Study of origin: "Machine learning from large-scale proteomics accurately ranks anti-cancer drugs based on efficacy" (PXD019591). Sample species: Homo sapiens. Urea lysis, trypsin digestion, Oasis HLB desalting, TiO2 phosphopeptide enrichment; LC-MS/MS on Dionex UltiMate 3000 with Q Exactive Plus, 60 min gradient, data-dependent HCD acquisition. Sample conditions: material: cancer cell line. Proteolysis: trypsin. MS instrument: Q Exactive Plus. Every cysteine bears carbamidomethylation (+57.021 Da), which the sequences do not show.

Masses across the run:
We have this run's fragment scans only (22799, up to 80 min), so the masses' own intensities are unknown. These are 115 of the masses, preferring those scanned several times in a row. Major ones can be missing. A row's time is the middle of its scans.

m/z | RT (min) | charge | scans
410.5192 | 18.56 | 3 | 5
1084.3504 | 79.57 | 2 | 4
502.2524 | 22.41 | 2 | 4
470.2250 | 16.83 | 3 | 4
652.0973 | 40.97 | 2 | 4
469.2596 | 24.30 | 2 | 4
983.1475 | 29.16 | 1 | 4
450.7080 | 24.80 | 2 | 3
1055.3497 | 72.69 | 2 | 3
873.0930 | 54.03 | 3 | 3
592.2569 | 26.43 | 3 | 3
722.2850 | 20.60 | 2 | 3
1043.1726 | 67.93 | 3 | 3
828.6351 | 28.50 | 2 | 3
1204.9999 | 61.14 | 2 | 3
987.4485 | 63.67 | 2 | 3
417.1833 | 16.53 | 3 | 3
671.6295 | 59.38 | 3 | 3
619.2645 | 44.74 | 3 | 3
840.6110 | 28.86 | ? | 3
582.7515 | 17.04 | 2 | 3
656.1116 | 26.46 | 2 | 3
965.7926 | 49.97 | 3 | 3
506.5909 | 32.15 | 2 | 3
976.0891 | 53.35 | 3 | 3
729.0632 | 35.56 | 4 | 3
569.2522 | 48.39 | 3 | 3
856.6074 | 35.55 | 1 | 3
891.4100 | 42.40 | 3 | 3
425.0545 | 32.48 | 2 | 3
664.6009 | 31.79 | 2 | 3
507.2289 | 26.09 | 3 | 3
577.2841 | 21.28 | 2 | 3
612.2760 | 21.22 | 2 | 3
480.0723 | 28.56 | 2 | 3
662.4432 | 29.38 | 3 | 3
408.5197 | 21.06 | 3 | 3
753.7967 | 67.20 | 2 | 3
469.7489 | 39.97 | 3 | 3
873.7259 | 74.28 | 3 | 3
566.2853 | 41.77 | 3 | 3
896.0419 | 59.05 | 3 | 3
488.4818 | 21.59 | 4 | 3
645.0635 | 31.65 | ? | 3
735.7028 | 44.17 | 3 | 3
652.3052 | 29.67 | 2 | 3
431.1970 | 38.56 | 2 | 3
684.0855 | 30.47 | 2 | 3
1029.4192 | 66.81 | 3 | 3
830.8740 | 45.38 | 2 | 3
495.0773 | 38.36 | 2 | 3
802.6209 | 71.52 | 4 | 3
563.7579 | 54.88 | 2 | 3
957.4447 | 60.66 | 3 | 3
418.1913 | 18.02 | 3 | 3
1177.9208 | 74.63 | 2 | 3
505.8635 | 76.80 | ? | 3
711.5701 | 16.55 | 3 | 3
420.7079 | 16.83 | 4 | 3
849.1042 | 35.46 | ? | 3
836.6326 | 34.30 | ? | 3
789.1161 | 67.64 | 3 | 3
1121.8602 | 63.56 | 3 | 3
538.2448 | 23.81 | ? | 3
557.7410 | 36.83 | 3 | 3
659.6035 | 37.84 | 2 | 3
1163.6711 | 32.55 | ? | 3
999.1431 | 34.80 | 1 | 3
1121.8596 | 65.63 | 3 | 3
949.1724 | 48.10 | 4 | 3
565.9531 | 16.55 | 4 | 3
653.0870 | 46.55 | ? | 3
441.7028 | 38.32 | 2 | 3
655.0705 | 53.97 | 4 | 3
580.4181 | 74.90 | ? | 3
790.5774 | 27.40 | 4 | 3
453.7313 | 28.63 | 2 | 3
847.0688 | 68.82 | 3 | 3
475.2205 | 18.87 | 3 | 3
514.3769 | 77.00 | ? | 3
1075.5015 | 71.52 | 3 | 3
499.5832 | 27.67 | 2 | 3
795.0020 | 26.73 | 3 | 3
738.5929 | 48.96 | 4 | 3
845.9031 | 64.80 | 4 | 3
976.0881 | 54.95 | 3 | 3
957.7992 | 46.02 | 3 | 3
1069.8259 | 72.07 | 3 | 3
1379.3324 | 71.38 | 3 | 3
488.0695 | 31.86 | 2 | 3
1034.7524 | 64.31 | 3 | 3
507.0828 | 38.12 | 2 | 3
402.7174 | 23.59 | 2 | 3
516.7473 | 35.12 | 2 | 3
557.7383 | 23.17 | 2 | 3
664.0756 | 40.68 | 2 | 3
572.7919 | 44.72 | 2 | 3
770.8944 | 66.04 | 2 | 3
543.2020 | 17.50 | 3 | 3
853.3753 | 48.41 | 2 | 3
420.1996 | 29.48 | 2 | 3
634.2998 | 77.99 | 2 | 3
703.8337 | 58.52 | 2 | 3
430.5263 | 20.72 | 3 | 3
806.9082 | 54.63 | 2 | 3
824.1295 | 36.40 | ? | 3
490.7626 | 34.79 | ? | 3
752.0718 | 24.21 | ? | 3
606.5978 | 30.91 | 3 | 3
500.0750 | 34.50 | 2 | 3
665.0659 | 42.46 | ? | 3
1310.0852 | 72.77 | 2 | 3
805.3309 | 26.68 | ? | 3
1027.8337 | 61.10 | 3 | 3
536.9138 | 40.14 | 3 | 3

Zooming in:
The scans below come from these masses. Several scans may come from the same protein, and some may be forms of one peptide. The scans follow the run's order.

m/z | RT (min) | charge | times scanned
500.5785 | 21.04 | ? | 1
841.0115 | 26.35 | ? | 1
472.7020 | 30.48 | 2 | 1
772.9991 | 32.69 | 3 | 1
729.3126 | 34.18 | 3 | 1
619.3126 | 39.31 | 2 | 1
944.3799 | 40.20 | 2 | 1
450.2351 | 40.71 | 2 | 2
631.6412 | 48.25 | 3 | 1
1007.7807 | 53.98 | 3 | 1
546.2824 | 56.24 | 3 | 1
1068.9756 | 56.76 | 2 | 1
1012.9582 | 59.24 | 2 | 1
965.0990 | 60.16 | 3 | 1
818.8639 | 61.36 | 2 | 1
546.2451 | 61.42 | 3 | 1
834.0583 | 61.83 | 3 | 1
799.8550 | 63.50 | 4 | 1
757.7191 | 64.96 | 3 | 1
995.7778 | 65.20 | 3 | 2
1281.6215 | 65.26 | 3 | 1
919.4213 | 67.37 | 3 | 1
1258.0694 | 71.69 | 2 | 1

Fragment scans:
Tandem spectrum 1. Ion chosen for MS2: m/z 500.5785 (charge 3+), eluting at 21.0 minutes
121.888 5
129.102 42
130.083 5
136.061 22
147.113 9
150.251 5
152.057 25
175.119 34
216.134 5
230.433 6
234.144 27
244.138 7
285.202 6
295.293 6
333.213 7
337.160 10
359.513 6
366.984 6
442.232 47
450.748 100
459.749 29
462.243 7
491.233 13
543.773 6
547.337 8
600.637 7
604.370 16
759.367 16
Peptide call: RKS[Phospho]SENNGTLVSK
Estimated confidence: 55%
Other contenders: RKSS[Phospho]ENNGTLVSK [45%]
The fragments leave the site open.
Marked peaks under the best match: y1 (147.113) | y2 (234.144) | y3 (333.213) | y5 (547.337) | y6 (604.370) | b2 (285.202) | y1-H2O (129.102) | y2-H2O (216.134)

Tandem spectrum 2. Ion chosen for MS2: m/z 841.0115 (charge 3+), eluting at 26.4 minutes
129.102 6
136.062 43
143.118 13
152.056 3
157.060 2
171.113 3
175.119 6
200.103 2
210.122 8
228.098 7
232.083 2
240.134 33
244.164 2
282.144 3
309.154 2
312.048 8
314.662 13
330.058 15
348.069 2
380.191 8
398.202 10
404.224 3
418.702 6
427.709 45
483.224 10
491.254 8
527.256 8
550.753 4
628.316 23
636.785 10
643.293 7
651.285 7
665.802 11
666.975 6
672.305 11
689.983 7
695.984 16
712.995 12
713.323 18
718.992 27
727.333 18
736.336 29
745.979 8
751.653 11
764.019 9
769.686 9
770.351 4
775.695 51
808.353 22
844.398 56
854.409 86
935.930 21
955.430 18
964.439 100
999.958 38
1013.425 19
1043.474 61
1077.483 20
Peptide call: GLS[Phospho]SAGGGS[Phospho]PHREDAQPEHSASAR
Estimated confidence: 95%
Marked peaks: y1 (175.119) | y4 (404.224) | y5 (491.254) | y6 (628.316) | y6(2+) (314.662) | y8 (854.409) | y8(2+) (427.709) | y10(2+) (527.256) | y13(2+) (727.333) | y15(2+) (844.398) | y19(2+) (1013.425) | b2 (171.113) | y8-H2O(2+) (418.702) | y9-NH3(2+) (483.224) | y18-H3PO4(2+) (935.930) | y19-H3PO4(2+) (964.439) | y20-H3PO4(2+) (999.958) | y21-H3PO4(2+) (1043.474) | b3-H3PO4 (240.134) | b5-H3PO4 (398.202) | a2 (143.118) | precursor-H3PO4(3+) (808.353) | internal AQ (200.103)

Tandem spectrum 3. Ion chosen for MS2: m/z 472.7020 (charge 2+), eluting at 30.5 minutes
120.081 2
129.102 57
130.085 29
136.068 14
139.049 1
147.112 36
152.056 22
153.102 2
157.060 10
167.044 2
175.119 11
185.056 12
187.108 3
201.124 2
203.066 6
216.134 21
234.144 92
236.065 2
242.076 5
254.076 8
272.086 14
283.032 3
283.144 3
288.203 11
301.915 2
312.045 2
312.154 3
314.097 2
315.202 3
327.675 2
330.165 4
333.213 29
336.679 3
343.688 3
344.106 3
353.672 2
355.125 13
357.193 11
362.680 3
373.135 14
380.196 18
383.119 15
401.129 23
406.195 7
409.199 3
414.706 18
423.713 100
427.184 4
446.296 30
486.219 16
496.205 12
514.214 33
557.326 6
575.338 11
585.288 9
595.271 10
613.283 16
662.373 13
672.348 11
Peptide call: S[Phospho]DSELVSK
Estimated confidence: 90%
Other contenders: SDS[Phospho]ELVSK [5%]
The fragments leave the site open.
Marked peaks under the best match: y1 (147.112) | y2 (234.144) | y3 (333.213) | y4 (446.296) | y5 (575.338) | y6 (662.373) | b2 (283.032) | y1-H2O (129.102) | y1-NH3 (130.085) | y2-H2O (216.134) | y3-H2O (315.202) | y5-H2O (557.326) | y7-H2O(2+) (380.196) | b2-H3PO4 (185.056) | b3-H3PO4 (272.086) | b4-H3PO4 (401.129) | b5-H3PO4 (514.214) | b6-H3PO4 (613.283) | precursor-H3PO4(2+) (423.713) | internal VS (187.108) | internal DS (203.066) | internal SEL-H2O (312.154) | internal SEL (330.165)

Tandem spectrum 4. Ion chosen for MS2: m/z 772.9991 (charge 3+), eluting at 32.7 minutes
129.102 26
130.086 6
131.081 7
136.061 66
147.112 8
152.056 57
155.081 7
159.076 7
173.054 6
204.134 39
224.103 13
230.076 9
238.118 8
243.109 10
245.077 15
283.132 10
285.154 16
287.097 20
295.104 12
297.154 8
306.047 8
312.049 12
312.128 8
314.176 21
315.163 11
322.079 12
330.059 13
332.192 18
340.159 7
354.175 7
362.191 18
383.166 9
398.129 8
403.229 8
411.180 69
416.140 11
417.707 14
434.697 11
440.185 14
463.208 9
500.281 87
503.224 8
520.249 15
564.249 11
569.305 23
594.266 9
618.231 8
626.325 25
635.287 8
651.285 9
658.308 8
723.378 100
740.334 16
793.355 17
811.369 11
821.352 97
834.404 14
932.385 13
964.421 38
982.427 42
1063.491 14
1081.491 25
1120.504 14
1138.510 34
Peptide call: SAGGGAGPGGAAGGGVGGGDEPGS[Phospho]PAQGK
Estimated confidence: 99%
Marked peaks: y1 (147.112) | y2 (204.134) | y3 (332.192) | y4 (403.229) | y5 (500.281) | y8 (821.352) | y8(2+) (411.180) | b2 (159.076) | b11 (740.334) | b12 (811.369) | b15 (982.427) | b16 (1081.491) | b17 (1138.510) | y1-H2O (129.102) | y1-NH3 (130.086) | y3-NH3 (315.163) | y6-H3PO4 (569.305) | y6-H3PO4(2+) (285.154) | y7-H3PO4 (626.325) | y8-H3PO4 (723.378) | y8-H3PO4(2+) (362.191) | y9-H2O (932.385) | b5-H2O (312.128) | b6-H2O (383.166) | b7-H2O (440.185) | b9-H2O (594.266) | b10-H2O (651.285) | b12-H2O (793.355) | b15-H2O (964.421) | b16-H2O (1063.491) | b17-H2O (1120.504) | a2 (131.081) | internal GP (155.081) | internal GD (173.054) | internal GGD (230.076) | internal AGGG (243.109) | internal DE (245.077) | internal GGGD (287.097) | internal PAQ (297.154) | internal PGS[Phospho] (322.079) | internal PAQG (354.175)

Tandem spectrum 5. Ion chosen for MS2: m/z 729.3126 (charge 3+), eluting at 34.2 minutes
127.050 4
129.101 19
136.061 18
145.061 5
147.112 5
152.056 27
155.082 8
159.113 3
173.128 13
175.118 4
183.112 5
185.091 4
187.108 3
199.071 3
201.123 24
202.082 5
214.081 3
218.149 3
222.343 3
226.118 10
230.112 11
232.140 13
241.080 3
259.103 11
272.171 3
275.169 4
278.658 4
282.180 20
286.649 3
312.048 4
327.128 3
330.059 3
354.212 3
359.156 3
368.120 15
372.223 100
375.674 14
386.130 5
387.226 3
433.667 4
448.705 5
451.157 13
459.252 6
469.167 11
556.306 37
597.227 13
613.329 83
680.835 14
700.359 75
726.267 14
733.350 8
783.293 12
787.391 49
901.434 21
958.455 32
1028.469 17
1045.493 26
Peptide call: LSVSS[Phospho]NDTQESGNSSGPSPGAK
Estimated confidence: 70%
Other contenders: LSVS[Phospho]SNDTQESGNSSGPSPGAK [15%]; LSVSSNDT[Phospho]QESGNSSGPSPGAK [10%]
The fragments leave the site open.
Marked peaks under the best match: y1 (147.112) | y2 (218.149) | y3 (275.169) | y4 (372.223) | y5 (459.252) | y6 (556.306) | y6(2+) (278.658) | y7 (613.329) | y8 (700.359) | y9 (787.391) | y10 (901.434) | y11 (958.455) | y12 (1045.493) | b2 (201.123) | b4 (387.226) | b7 (783.293) | y1-H2O (129.101) | y4-H2O (354.212) | y12-NH3 (1028.469) | b2-H2O (183.112) | b3-H2O (282.180) | a2 (173.128) | internal SG-H2O (127.050) | internal SG (145.061) | internal GP (155.082) | internal SV-CO (159.113) | internal PS (185.091) | internal SV (187.108) | internal NS (202.082) | internal PGA (226.118) | internal TQ (230.112) | internal SGN (259.103) | internal TQE (359.156)

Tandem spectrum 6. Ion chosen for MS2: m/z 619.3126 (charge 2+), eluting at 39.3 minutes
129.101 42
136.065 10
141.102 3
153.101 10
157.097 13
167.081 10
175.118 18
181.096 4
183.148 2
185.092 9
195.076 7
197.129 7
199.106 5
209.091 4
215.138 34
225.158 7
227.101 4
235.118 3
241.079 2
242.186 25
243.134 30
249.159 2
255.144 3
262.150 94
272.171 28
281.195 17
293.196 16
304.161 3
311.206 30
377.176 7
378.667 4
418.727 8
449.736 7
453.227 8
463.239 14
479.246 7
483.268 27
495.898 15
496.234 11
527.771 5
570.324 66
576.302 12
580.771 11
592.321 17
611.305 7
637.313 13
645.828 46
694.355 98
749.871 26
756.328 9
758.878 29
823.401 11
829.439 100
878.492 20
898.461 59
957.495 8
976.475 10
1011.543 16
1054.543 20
Peptide call: KLS[Phospho]PIIEDSR
Estimated confidence: 99%
Marked peaks: y1 (175.118) | y2 (262.150) | y3 (377.176) | y7 (829.439) | b2 (242.186) | b8 (976.475) | y8-H3PO4 (898.461) | y8-H3PO4(2+) (449.736) | y9-H3PO4 (1011.543) | b2-NH3 (225.158) | b3-H3PO4 (311.206) | b8-H3PO4 (878.492) | b9-H3PO4(2+) (483.268) | precursor-H3PO4(2+) (570.324) | internal IE-CO (215.138) | internal IE (243.134)

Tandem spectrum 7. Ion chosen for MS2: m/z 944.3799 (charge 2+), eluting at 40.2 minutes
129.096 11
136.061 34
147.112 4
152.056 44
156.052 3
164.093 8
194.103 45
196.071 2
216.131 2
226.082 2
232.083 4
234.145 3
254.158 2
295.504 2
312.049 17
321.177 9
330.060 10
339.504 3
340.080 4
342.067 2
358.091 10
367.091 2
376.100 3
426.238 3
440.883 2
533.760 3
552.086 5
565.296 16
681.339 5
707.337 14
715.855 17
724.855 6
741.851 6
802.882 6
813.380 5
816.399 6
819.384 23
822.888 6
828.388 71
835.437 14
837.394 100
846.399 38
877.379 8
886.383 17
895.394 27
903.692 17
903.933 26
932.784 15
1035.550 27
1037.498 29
Peptide call: S[Phospho]SSSS[Phospho]QESLNRPFSSK
Estimated confidence: 60%
Other contenders: SS[Phospho]SSS[Phospho]QESLNRPFSSK [15%]; SSS[Phospho]SS[Phospho]QESLNRPFSSK [10%]; S[Phospho]SSS[Phospho]SQESLNRPFSSK [5%]
The fragments leave the site open.
Marked peaks under the best match: y1 (147.112) | y2 (234.145) | y3 (321.177) | y5 (565.296) | y7 (835.437) | y9 (1035.550) | b3 (342.067) | y2-H2O (216.131) | y12-H3PO4(2+) (681.339) | y13-H3PO4(2+) (724.855) | precursor-H3PO4(2+) (895.394)

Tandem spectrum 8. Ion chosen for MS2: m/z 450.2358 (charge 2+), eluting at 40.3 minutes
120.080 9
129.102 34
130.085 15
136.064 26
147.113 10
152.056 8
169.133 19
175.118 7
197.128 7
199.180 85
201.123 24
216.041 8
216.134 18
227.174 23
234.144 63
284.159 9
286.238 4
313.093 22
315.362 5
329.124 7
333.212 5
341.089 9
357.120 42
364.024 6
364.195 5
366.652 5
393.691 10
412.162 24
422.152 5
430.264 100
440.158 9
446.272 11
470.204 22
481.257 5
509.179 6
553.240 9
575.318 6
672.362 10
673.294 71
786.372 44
Peptide call: LLY[Phospho]PVSK
Estimated confidence: 99%
Marked peaks: y1 (147.113) | y2 (234.144) | y3 (333.212) | y4 (430.264) | y5 (673.294) | y6 (786.372) | y6(2+) (393.691) | b2 (227.174) | b3 (470.204) | y1-H2O (129.102) | y1-NH3 (130.085) | y2-H2O (216.134) | a2 (199.180) | internal PV-CO (169.133) | internal PV (197.128) | internal PVS (284.159) | internal Y[Phospho]P-CO (313.093) | internal LY[Phospho]-CO (329.124) | internal Y[Phospho]P (341.089) | internal LY[Phospho] (357.120) | internal Y[Phospho]PV (440.158) | internal LY[Phospho]PV (553.240) | imm Y(ph) (216.041)

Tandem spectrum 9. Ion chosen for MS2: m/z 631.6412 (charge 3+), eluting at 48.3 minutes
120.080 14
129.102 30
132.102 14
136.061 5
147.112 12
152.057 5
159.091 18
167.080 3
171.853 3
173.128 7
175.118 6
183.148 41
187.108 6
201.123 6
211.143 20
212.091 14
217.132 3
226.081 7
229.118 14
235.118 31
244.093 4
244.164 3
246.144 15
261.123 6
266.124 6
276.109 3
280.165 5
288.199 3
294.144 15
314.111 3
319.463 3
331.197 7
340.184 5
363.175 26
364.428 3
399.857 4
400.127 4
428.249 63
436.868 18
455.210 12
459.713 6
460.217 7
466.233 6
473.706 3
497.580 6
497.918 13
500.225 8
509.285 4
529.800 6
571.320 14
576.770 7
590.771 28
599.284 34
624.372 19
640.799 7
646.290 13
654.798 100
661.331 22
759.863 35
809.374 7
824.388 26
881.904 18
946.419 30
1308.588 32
Peptide call: KKY[Phospho]PYWPHQPIENL
Estimated confidence: 95%
Marked peaks: y1 (132.102) | y2 (246.144) | b2(2+) (129.102) | b3 (500.225) | b6 (946.419) | b8(2+) (590.771) | b9 (1308.588) | b9(2+) (654.798) | b11(2+) (759.863) | b12(2+) (824.388) | y2-NH3 (229.118) | b9-NH3(2+) (646.290) | internal PIE (340.184) | internal PHQ (363.175) | internal PYWPHQ (809.374) | imm W (159.091)

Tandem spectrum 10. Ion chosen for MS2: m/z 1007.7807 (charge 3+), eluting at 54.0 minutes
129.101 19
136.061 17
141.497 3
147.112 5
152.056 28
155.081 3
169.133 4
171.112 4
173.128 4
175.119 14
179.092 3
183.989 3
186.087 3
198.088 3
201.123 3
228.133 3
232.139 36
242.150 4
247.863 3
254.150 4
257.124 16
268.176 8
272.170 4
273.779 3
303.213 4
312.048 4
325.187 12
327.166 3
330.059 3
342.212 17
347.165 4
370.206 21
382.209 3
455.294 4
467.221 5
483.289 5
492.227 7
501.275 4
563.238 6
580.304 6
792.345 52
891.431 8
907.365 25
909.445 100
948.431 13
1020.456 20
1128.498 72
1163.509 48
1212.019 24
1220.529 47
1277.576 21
Peptide call: LGAGALNAGS[Phospho]YASLEDTSDKLDGTASEDGR
Estimated confidence: 60%
Other contenders: LGAGALNAGSYASLEDTS[Phospho]DKLDGTASEDGR [15%]; LGAGALNAGSYAS[Phospho]LEDTSDKLDGTASEDGR [10%]; LGAGALNAGSYASLEDT[Phospho]SDKLDGTASEDGR [5%]
The fragments leave the site open.
Marked peaks under the best match: y1 (175.119) | y2 (232.139) | y3 (347.165) | y5 (563.238) | y8 (792.345) | y9 (907.365) | y10 (1020.456) | y18(2+) (948.431) | b2 (171.112) | b3 (242.150) | b5 (370.206) | b6 (483.289) | y22-H3PO4(2+) (1128.498) | y25-H3PO4(2+) (1277.576) | b7-NH3 (580.304) | a5 (342.212) | a6 (455.294) | internal SL-CO (173.128) | internal NA (186.087) | internal SL (201.123) | internal LN (228.133) | internal GAGA (257.124)

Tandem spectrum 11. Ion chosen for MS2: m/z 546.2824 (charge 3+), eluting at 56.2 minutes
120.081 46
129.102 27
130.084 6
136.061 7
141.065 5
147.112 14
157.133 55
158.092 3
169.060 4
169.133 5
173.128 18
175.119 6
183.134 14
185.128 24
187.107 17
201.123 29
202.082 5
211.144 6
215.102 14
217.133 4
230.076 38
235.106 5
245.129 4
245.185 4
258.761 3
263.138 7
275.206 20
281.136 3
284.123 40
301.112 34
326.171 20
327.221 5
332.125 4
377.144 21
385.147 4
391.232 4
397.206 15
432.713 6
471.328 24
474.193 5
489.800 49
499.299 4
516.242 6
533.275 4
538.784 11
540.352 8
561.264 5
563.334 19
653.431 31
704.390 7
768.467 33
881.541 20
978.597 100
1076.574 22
Peptide call: LANDFPLDLS[Phospho]PVKK
Estimated confidence: 99%
Marked peaks: y1 (147.112) | y2 (275.206) | y4 (471.328) | y9 (1076.574) | y9(2+) (538.784) | b2 (185.128) | b5 (561.264) | y1-H2O (129.102) | y1-NH3 (130.084) | y5-H3PO4 (540.352) | y6-H3PO4 (653.431) | y6-H3PO4(2+) (327.221) | y7-H3PO4 (768.467) | y8-H3PO4 (881.541) | y9-H3PO4 (978.597) | y9-H3PO4(2+) (489.800) | y10-H3PO4(2+) (563.334) | a2 (157.133) | internal ND-CO (202.082) | internal PL (211.144) | internal FP-CO (217.133) | internal ND (230.076) | internal FP (245.129) | internal AND (301.112) | internal PLD (326.171) | internal NDF (377.144) | internal NDFP (474.193) | imm F (120.081)

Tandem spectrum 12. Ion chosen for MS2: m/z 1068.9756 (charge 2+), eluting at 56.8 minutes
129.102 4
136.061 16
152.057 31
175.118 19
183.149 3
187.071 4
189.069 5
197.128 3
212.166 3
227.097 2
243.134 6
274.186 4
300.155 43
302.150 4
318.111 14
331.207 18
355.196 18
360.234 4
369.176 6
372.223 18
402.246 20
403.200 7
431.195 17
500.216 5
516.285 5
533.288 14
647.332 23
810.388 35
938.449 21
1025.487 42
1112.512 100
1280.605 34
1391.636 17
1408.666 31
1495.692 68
Peptide call: LEGMLSQS[Phospho]VSSQYNMAGVR
Estimated confidence: 98%
Marked peaks: y1 (175.118) | y2 (274.186) | y3 (331.207) | y4 (402.246) | y5 (533.288) | y6 (647.332) | y7 (810.388) | y8 (938.449) | y9 (1025.487) | y10 (1112.512) | b2 (243.134) | b3 (300.155) | b4 (431.195) | y12-H3PO4 (1280.605) | y13-H3PO4 (1408.666) | y14-H3PO4 (1495.692) | a4 (403.200) | internal EG (187.071) | internal GM (189.069) | internal EGM (318.111)

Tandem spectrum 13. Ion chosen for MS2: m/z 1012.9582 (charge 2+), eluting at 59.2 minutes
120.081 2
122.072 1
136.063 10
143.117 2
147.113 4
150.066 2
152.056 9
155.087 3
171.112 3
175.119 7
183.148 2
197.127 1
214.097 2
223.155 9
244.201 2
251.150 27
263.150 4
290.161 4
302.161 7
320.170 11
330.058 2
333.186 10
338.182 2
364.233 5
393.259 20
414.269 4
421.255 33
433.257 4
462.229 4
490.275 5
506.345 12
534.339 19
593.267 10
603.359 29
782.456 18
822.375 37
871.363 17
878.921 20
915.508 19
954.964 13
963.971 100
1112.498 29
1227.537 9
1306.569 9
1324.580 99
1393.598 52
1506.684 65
Peptide call: GILHLS[Phospho]PDVYQEMEASR
Estimated confidence: 99%
Marked peaks: y1 (175.119) | y3 (333.186) | y4 (462.229) | y5 (593.267) | y9 (1112.498) | y10 (1227.537) | y11 (1324.580) | y14(2+) (871.363) | b2 (171.112) | b4 (421.255) | b5 (534.339) | y11-H2O (1306.569) | y12-H3PO4 (1393.598) | y13-H3PO4 (1506.684) | y14-H3PO4(2+) (822.375) | y15-H3PO4(2+) (878.921) | b6-H3PO4 (603.359) | a2 (143.117) | a4 (393.259) | a5 (506.345) | precursor-H3PO4(2+) (963.971) | internal LH-CO (223.155) | internal LH (251.150) | internal ILH (364.233)

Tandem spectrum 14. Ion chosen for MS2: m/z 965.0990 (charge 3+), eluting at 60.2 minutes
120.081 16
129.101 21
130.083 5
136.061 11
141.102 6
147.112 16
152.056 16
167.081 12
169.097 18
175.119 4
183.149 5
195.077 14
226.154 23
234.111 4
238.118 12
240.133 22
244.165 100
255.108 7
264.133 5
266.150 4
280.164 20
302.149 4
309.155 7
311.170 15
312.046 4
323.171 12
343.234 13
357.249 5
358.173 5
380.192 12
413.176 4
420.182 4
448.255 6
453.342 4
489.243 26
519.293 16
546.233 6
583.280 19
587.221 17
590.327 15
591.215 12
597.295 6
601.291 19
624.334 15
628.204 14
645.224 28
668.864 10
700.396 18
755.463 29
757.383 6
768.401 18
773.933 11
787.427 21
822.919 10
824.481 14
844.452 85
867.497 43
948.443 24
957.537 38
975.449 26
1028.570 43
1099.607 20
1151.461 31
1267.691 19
Peptide call: TENGTCPS[Phospho]PPQPLS[Phospho]PAAALGSGSAAAVPK
Estimated confidence: 45%
Other contenders: TENGT[Phospho]CPSPPQPLS[Phospho]PAAALGSGSAAAVPK [25%]; T[Phospho]ENGTCPSPPQPLS[Phospho]PAAALGSGSAAAVPK [20%]
The fragments leave the site open.
Marked peaks under the best match: y1 (147.112) | y2 (244.165) | y3 (343.234) | y8 (700.396) | y9 (787.427) | y10 (844.452) | y11 (957.537) | y12 (1028.570) | y13 (1099.607) | y15 (1267.691) | y18(2+) (822.919) | y1-H2O (129.101) | y2-H2O (226.154) | y16-H3PO4(2+) (668.864) | y18-H3PO4(2+) (773.933) | b6-H2O (645.224) | internal PA-CO (141.102) | internal PA (169.097) | internal PAA (240.133) | internal PAAA (311.170) | internal PPQ (323.171) | internal PLS[Phospho]PA (546.233) | internal PS[Phospho]PPQ (587.221)

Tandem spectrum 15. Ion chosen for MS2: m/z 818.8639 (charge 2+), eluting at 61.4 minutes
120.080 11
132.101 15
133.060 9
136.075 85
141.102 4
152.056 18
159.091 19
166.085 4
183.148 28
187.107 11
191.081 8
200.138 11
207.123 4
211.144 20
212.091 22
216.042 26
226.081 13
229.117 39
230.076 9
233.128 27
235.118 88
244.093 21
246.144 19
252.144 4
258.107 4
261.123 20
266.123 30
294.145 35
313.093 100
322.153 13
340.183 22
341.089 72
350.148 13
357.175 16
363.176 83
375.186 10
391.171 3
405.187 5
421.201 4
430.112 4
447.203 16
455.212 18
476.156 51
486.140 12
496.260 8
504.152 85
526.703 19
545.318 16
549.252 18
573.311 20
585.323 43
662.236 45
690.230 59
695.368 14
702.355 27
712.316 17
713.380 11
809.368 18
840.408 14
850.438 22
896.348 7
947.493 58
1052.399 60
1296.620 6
Relative to scan 9, this peptide measures about 256.19 Da lighter. The peaks in common include that scan's y1 and y2. Shifted by that mass, divided by the ion's charge: scan 9's b6 to 690.230 (b4 here), b9 to 1052.399 (b7 here), b9(2+) to 526.703 (b7(2+) here).
Peptide call: YPY[Phospho]WPHQPIENL
Estimated confidence: 80%
Other contenders: Y[Phospho]PYWPHQPIENL [15%]
The fragments leave the site open.
Marked peaks under the best match: y1 (132.101) | y2 (246.144) | y3 (375.186) | y5 (585.323) | y6 (713.380) | y7 (850.438) | y8 (947.493) | b2 (261.123) | b3 (504.152) | b4 (690.230) | b7 (1052.399) | b7(2+) (526.703) | y2-NH3 (229.117) | y3-H2O (357.175) | y6-H2O (695.368) | b3-H2O (486.140) | a2 (233.128) | a3 (476.156) | a4 (662.236) | internal PI-CO (183.148) | internal PH-CO (207.123) | internal PI (211.144) | internal EN-H2O (226.081) | internal PH (235.118) | internal EN (244.093) | internal HQ (266.123) | internal PY[Phospho]-CO (313.093) | internal PIE (340.183) | internal PY[Phospho] (341.089) | internal PHQ (363.176) | internal Y[Phospho]W (430.112) | internal WPHQ (549.252) | internal PHQPI (573.311) | internal PHQPIE (702.355) | imm Y (136.075) | imm W (159.091) | imm Y(ph) (216.042)

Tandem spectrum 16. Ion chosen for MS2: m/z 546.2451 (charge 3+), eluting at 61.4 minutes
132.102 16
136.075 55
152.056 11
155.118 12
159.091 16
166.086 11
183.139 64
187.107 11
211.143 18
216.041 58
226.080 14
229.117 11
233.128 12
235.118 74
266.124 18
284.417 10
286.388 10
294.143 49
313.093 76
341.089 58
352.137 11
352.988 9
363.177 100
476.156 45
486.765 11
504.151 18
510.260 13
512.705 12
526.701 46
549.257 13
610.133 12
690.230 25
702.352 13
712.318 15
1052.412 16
Relative to scan 9, this peptide measures about 256.19 Da lighter. Shared peaks include that scan's y1. Shifted by that mass, divided by the ion's charge: scan 9's b6 to 690.230 (b4 here), b9(2+) to 526.701 (b7(2+) here).
Peptide call: Y[Phospho]PYWPHQPIENL
Estimated confidence: 90%
Marked peaks: y1 (132.102) | b2 (341.089) | b3 (504.151) | b4 (690.230) | b7(2+) (526.701) | y2-NH3 (229.117) | a1 (216.041) | a2 (313.093) | a3 (476.156) | internal PI (211.143) | internal PH (235.118) | internal HQ (266.124) | internal PHQ (363.177) | internal WPHQ (549.257) | internal PHQPIE (702.352) | imm Y (136.075) | imm W (159.091)

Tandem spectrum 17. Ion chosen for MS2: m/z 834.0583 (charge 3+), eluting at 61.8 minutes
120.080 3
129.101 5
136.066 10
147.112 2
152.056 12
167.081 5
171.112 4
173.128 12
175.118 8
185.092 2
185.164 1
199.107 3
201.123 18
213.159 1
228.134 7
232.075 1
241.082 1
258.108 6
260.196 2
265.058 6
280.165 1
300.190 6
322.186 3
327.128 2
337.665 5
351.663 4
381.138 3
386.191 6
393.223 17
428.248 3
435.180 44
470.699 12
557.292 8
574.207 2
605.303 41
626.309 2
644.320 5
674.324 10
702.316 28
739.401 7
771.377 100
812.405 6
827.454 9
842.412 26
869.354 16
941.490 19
Peptide call: unidentified

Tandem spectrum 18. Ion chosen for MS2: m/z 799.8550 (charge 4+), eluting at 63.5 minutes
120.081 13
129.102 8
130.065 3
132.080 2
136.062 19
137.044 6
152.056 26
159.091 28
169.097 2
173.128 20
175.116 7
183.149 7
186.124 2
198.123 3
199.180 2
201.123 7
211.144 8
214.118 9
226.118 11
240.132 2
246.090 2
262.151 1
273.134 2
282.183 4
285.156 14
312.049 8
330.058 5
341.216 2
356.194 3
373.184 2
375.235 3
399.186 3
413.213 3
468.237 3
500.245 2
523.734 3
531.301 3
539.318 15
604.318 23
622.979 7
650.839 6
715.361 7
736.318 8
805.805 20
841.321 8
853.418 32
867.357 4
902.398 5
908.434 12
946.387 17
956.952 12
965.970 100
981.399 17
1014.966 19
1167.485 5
Peptide call: ANHGPGMAMNWPQFEEWS[Phospho]ADLNRTLSR as its M+1 isotope
Estimated confidence: 65%
Other contenders: ANHGPGMAMNWPQFEEWSADLNRT[Phospho]LSR as its M+1 isotope [20%]
The fragments leave the site open.
Marked peaks under the best match: y1 (175.116) | y2 (262.151) | y3 (375.235) | y14(2+) (902.398) | y16(2+) (1014.966) | b8 (736.318) | b9 (867.357) | b10 (981.399) | b11 (1167.485) | y11-H3PO4(2+) (650.839) | y12-H3PO4(2+) (715.361) | y14-H3PO4(2+) (853.418) | y16-H3PO4(2+) (965.970) | internal LS-CO (173.128) | internal PQ-CO (198.123) | internal LS (201.123) | internal PQ (226.118) | internal MN (246.090) | internal PQF (373.184) | imm F (120.081) | imm W (159.091)

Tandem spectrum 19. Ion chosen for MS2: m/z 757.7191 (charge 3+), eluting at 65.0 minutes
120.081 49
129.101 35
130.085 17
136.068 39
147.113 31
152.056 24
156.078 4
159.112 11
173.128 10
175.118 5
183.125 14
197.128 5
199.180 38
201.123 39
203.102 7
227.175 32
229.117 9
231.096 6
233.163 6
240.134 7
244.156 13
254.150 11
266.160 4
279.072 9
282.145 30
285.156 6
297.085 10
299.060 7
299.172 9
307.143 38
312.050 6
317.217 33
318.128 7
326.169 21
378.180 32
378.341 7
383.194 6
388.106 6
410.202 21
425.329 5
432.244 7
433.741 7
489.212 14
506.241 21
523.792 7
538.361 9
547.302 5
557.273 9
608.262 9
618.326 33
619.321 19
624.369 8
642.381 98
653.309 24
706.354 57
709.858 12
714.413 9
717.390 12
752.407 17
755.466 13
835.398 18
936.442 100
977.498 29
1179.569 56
Peptide call: [Gln->pyro-Glu]-QAVQFIHKDS[Phospho]ADLLPLDGLK
Estimated confidence: 99%
Marked peaks: y1 (147.113) | y3 (317.217) | y3(2+) (159.112) | y4 (432.244) | y6 (642.381) | y7 (755.466) | b3 (282.145) | b4 (410.202) | b5 (557.273) | y1-H2O (129.101) | y1-NH3 (130.085) | y6-H2O (624.369) | y14-H3PO4(2+) (752.407) | b12-H3PO4(2+) (653.309) | b13-H3PO4(2+) (709.858) | a3 (254.150) | internal AVQ (299.172) | internal PLD (326.169) | internal PLDG (383.194) | imm F (120.081)

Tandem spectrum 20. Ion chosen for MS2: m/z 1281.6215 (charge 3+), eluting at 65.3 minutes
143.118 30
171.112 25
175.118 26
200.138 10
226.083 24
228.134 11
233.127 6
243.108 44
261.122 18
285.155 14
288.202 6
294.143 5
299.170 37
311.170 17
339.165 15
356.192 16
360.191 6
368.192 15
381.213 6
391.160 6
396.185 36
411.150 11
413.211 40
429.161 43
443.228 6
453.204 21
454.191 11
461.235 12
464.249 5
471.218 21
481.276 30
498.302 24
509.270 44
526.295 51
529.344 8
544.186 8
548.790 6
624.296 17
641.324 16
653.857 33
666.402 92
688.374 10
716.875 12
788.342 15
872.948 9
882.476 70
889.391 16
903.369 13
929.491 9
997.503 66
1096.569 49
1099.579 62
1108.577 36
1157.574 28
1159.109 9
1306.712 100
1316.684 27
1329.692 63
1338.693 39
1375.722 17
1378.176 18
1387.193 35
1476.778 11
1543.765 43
Peptide call: GIQNIDPESDPYVTPGSVLGGTATS[Phospho]PIVDTDHQLLR
Estimated confidence: 95%
Marked peaks: y1 (175.118) | y2 (288.202) | y4 (529.344) | y5 (666.402) | y7 (882.476) | y8 (997.503) | y9 (1096.569) | y9(2+) (548.790) | y11 (1306.712) | y11(2+) (653.857) | y22(2+) (1157.574) | b2 (171.112) | b3 (299.170) | b4 (413.211) | b5 (526.295) | b6 (641.324) | y12-H3PO4 (1375.722) | y12-H3PO4(2+) (688.374) | y13-H3PO4 (1476.778) | y22-H3PO4(2+) (1108.577) | y23-H3PO4(2+) (1159.109) | y26-H3PO4(2+) (1338.693) | b4-NH3 (396.185) | b5-NH3 (509.270) | b6-NH3 (624.296) | a2 (143.118) | a5 (498.302) | internal NI-CO (200.138) | internal NI (228.134) | internal PY-CO (233.127) | internal QN (243.108) | internal PY (261.122) | internal IQN (356.192) | internal PYV (360.191) | internal DPES (429.161) | internal PYVT (461.235) | internal QNID (471.218)

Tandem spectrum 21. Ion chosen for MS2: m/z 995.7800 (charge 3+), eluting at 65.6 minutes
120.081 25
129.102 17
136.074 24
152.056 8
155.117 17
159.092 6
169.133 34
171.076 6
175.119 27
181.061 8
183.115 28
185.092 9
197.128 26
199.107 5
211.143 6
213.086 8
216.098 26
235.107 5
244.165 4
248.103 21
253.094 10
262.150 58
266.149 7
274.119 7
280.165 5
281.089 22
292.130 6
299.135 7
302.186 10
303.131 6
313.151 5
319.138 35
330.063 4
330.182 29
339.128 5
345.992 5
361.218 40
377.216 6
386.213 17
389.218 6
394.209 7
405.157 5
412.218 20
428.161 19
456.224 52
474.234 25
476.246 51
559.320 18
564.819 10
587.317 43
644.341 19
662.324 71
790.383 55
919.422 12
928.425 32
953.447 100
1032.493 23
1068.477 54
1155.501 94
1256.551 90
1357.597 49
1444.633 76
Peptide call: S[Phospho]IFSGIGSTAEPVSQSTTSDYQWDVSR
Estimated confidence: 90%
Other contenders: SIFS[Phospho]GIGSTAEPVSQSTTSDYQWDVSR [5%]
The fragments leave the site open.
Marked peaks under the best match: y1 (175.119) | y2 (262.150) | y3 (361.218) | y4 (476.246) | y5 (662.324) | y6 (790.383) | y7 (953.447) | y8 (1068.477) | y9 (1155.501) | y10 (1256.551) | y11 (1357.597) | y12 (1444.633) | y16(2+) (928.425) | b2 (281.089) | b3 (428.161) | y16-H2O(2+) (919.422) | b2-H3PO4 (183.115) | b3-H3PO4 (330.182) | b5-H3PO4 (474.234) | b6-H3PO4 (587.317) | b7-H3PO4 (644.341) | b11-H3PO4 (1032.493) | a2 (253.094) | internal PV-CO (169.133) | internal PV (197.128) | internal SQ (216.098) | internal FS (235.107) | internal YQ (292.130) | internal SQS (303.131) | internal PVSQ (412.218) | imm F (120.081) | imm Y (136.074) | imm W (159.092)

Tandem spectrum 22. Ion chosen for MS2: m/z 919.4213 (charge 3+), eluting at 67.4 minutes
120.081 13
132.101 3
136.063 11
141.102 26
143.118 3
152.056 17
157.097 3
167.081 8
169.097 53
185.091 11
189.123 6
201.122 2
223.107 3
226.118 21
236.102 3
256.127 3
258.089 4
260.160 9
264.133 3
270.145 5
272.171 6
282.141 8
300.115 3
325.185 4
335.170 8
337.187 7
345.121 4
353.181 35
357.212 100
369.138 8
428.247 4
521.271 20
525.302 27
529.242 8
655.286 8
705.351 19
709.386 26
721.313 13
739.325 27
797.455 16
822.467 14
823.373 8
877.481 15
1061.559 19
Peptide call: STSPSDSLPCSLAGS[Phospho]PAPSPAPSPAPAGL
Estimated confidence: 70%
Other contenders: STSPSDSLPCS[Phospho]LAGSPAPSPAPSPAPAGL [10%]
The fragments leave the site open.
Marked peaks under the best match: y1 (132.101) | y2 (189.123) | y3 (260.160) | y4 (357.212) | y5 (428.247) | y6 (525.302) | y8 (709.386) | y10 (877.481) | y12 (1061.559) | internal PAG (226.118) | internal APS (256.127) | internal PSD (300.115) | internal PAPA (337.187) | internal PCS (345.121) | internal PAPS (353.181) | internal PAPSPA (521.271) | internal PCSLA (529.242)

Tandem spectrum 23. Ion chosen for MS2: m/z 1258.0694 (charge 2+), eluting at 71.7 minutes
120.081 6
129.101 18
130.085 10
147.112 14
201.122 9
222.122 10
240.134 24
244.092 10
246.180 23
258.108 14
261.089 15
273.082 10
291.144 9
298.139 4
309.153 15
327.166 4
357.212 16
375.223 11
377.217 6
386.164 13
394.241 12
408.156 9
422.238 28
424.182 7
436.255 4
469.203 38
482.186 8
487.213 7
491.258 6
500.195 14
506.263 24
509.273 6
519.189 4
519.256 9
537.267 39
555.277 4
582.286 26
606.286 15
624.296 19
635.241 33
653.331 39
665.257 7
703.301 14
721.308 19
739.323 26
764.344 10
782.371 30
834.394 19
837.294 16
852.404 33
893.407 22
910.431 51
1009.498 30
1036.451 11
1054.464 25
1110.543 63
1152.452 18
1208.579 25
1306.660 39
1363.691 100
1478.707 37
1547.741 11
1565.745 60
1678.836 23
Peptide call: [Gln->pyro-Glu]-QKS[Phospho]LDSDLSDGPVTVQEFMEVK
Estimated confidence: 80%
Other contenders: [Gln->pyro-Glu]-QKSLDS[Phospho]DLSDGPVTVQEFMEVK [20%]
The fragments leave the site open.
Marked peaks under the best match: y1 (147.112) | y2 (246.180) | y3 (375.223) | y4 (506.263) | y5 (653.331) | y6 (782.371) | y7 (910.431) | y8 (1009.498) | y9 (1110.543) | y11 (1306.660) | y12 (1363.691) | y13 (1478.707) | y14 (1565.745) | y15 (1678.836) | b2 (240.134) | b5 (635.241) | b7 (837.294) | b10 (1152.452) | b13(2+) (703.301) | y1-H2O (129.101) | y1-NH3 (130.085) | y3-H2O (357.212) | y7-NH3 (893.407) | y14-H2O (1547.741) | b2-H2O (222.122) | b3-H3PO4 (309.153) | b4-H3PO4 (422.238) | b5-H3PO4 (537.267) | b6-H3PO4 (624.296) | b7-H3PO4 (739.323) | b8-H3PO4 (852.404) | b10-H3PO4 (1054.464) | internal LS (201.122) | internal QE (258.108) | internal ME (261.089) | internal EFM (408.156) | imm F (120.081)

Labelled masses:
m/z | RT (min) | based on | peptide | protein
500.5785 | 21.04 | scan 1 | RKS[Phospho]SENNGTLVSK (site uncertain) | KDM3A
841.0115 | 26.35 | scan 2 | GLS[Phospho]SAGGGS[Phospho]PHREDAQPEHSASAR | BRF1
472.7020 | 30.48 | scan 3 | S[Phospho]DSELVSK (site uncertain) | LPIN1
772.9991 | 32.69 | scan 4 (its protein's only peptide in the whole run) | SAGGGAGPGGAAGGGVGGGDEPGS[Phospho]PAQGK | TWIST1 (rests on one peptide)
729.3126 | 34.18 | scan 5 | LSVSS[Phospho]NDTQESGNSSGPSPGAK (site uncertain) | ARFGEF1
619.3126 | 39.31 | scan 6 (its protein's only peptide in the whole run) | KLS[Phospho]PIIEDSR | BUB1B (rests on one peptide)
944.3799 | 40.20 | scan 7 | S[Phospho]SSSS[Phospho]QESLNRPFSSK (site uncertain) | CLASP2
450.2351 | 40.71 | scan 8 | LLY[Phospho]PVSK | PIK3R1 (or a close relative)
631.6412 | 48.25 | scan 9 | KKY[Phospho]PYWPHQPIENL | ATP5PD
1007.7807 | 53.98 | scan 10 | LGAGALNAGS[Phospho]YASLEDTSDKLDGTASEDGR (site uncertain) | CLASP2
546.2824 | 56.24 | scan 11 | LANDFPLDLS[Phospho]PVKK | ZNF462
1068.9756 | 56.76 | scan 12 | LEGMLSQS[Phospho]VSSQYNMAGVR | CLNS1A
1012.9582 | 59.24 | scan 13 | GILHLS[Phospho]PDVYQEMEASR | STAU2
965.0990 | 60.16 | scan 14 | TENGTCPS[Phospho]PPQPLS[Phospho]PAAALGSGSAAAVPK (site uncertain) | FOXC1
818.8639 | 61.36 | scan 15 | YPY[Phospho]WPHQPIENL (site uncertain) | ATP5PD
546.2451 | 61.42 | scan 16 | Y[Phospho]PYWPHQPIENL | ATP5PD
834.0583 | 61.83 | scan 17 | unlabelled | -
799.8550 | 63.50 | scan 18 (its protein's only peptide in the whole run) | ANHGPGMAMNWPQFEEWS[Phospho]ADLNRTLSR as its M+1 isotope (site uncertain) | PACSIN2 (or a close relative) (rests on one peptide)
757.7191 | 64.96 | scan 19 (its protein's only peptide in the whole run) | [Gln->pyro-Glu]-QAVQFIHKDS[Phospho]ADLLPLDGLK | NRIP3 (rests on one peptide)
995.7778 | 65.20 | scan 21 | S[Phospho]IFSGIGSTAEPVSQSTTSDYQWDVSR (site uncertain) | MTDH
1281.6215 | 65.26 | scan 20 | GIQNIDPESDPYVTPGSVLGGTATS[Phospho]PIVDTDHQLLR | TNRC6B
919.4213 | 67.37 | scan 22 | STSPSDSLPCSLAGS[Phospho]PAPSPAPSPAPAGL (uncertain) | KLF16, if the peptide is right
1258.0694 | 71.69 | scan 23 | [Gln->pyro-Glu]-QKS[Phospho]LDSDLSDGPVTVQEFMEVK (site uncertain) | GIT2

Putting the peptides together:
- Scans 7 and 10: 2 peptides of CLIP-associating protein 2 (CLASP2, O75122). These scans cover residues 323-338 and 395-424 of its 1294 residues.
- Scans 9, 15 and 16: 2 peptides of ATP synthase peripheral stalk subunit d, mitochondrial (ATP5PD, O75947). These scans cover residues 148-161 of its 161 residues.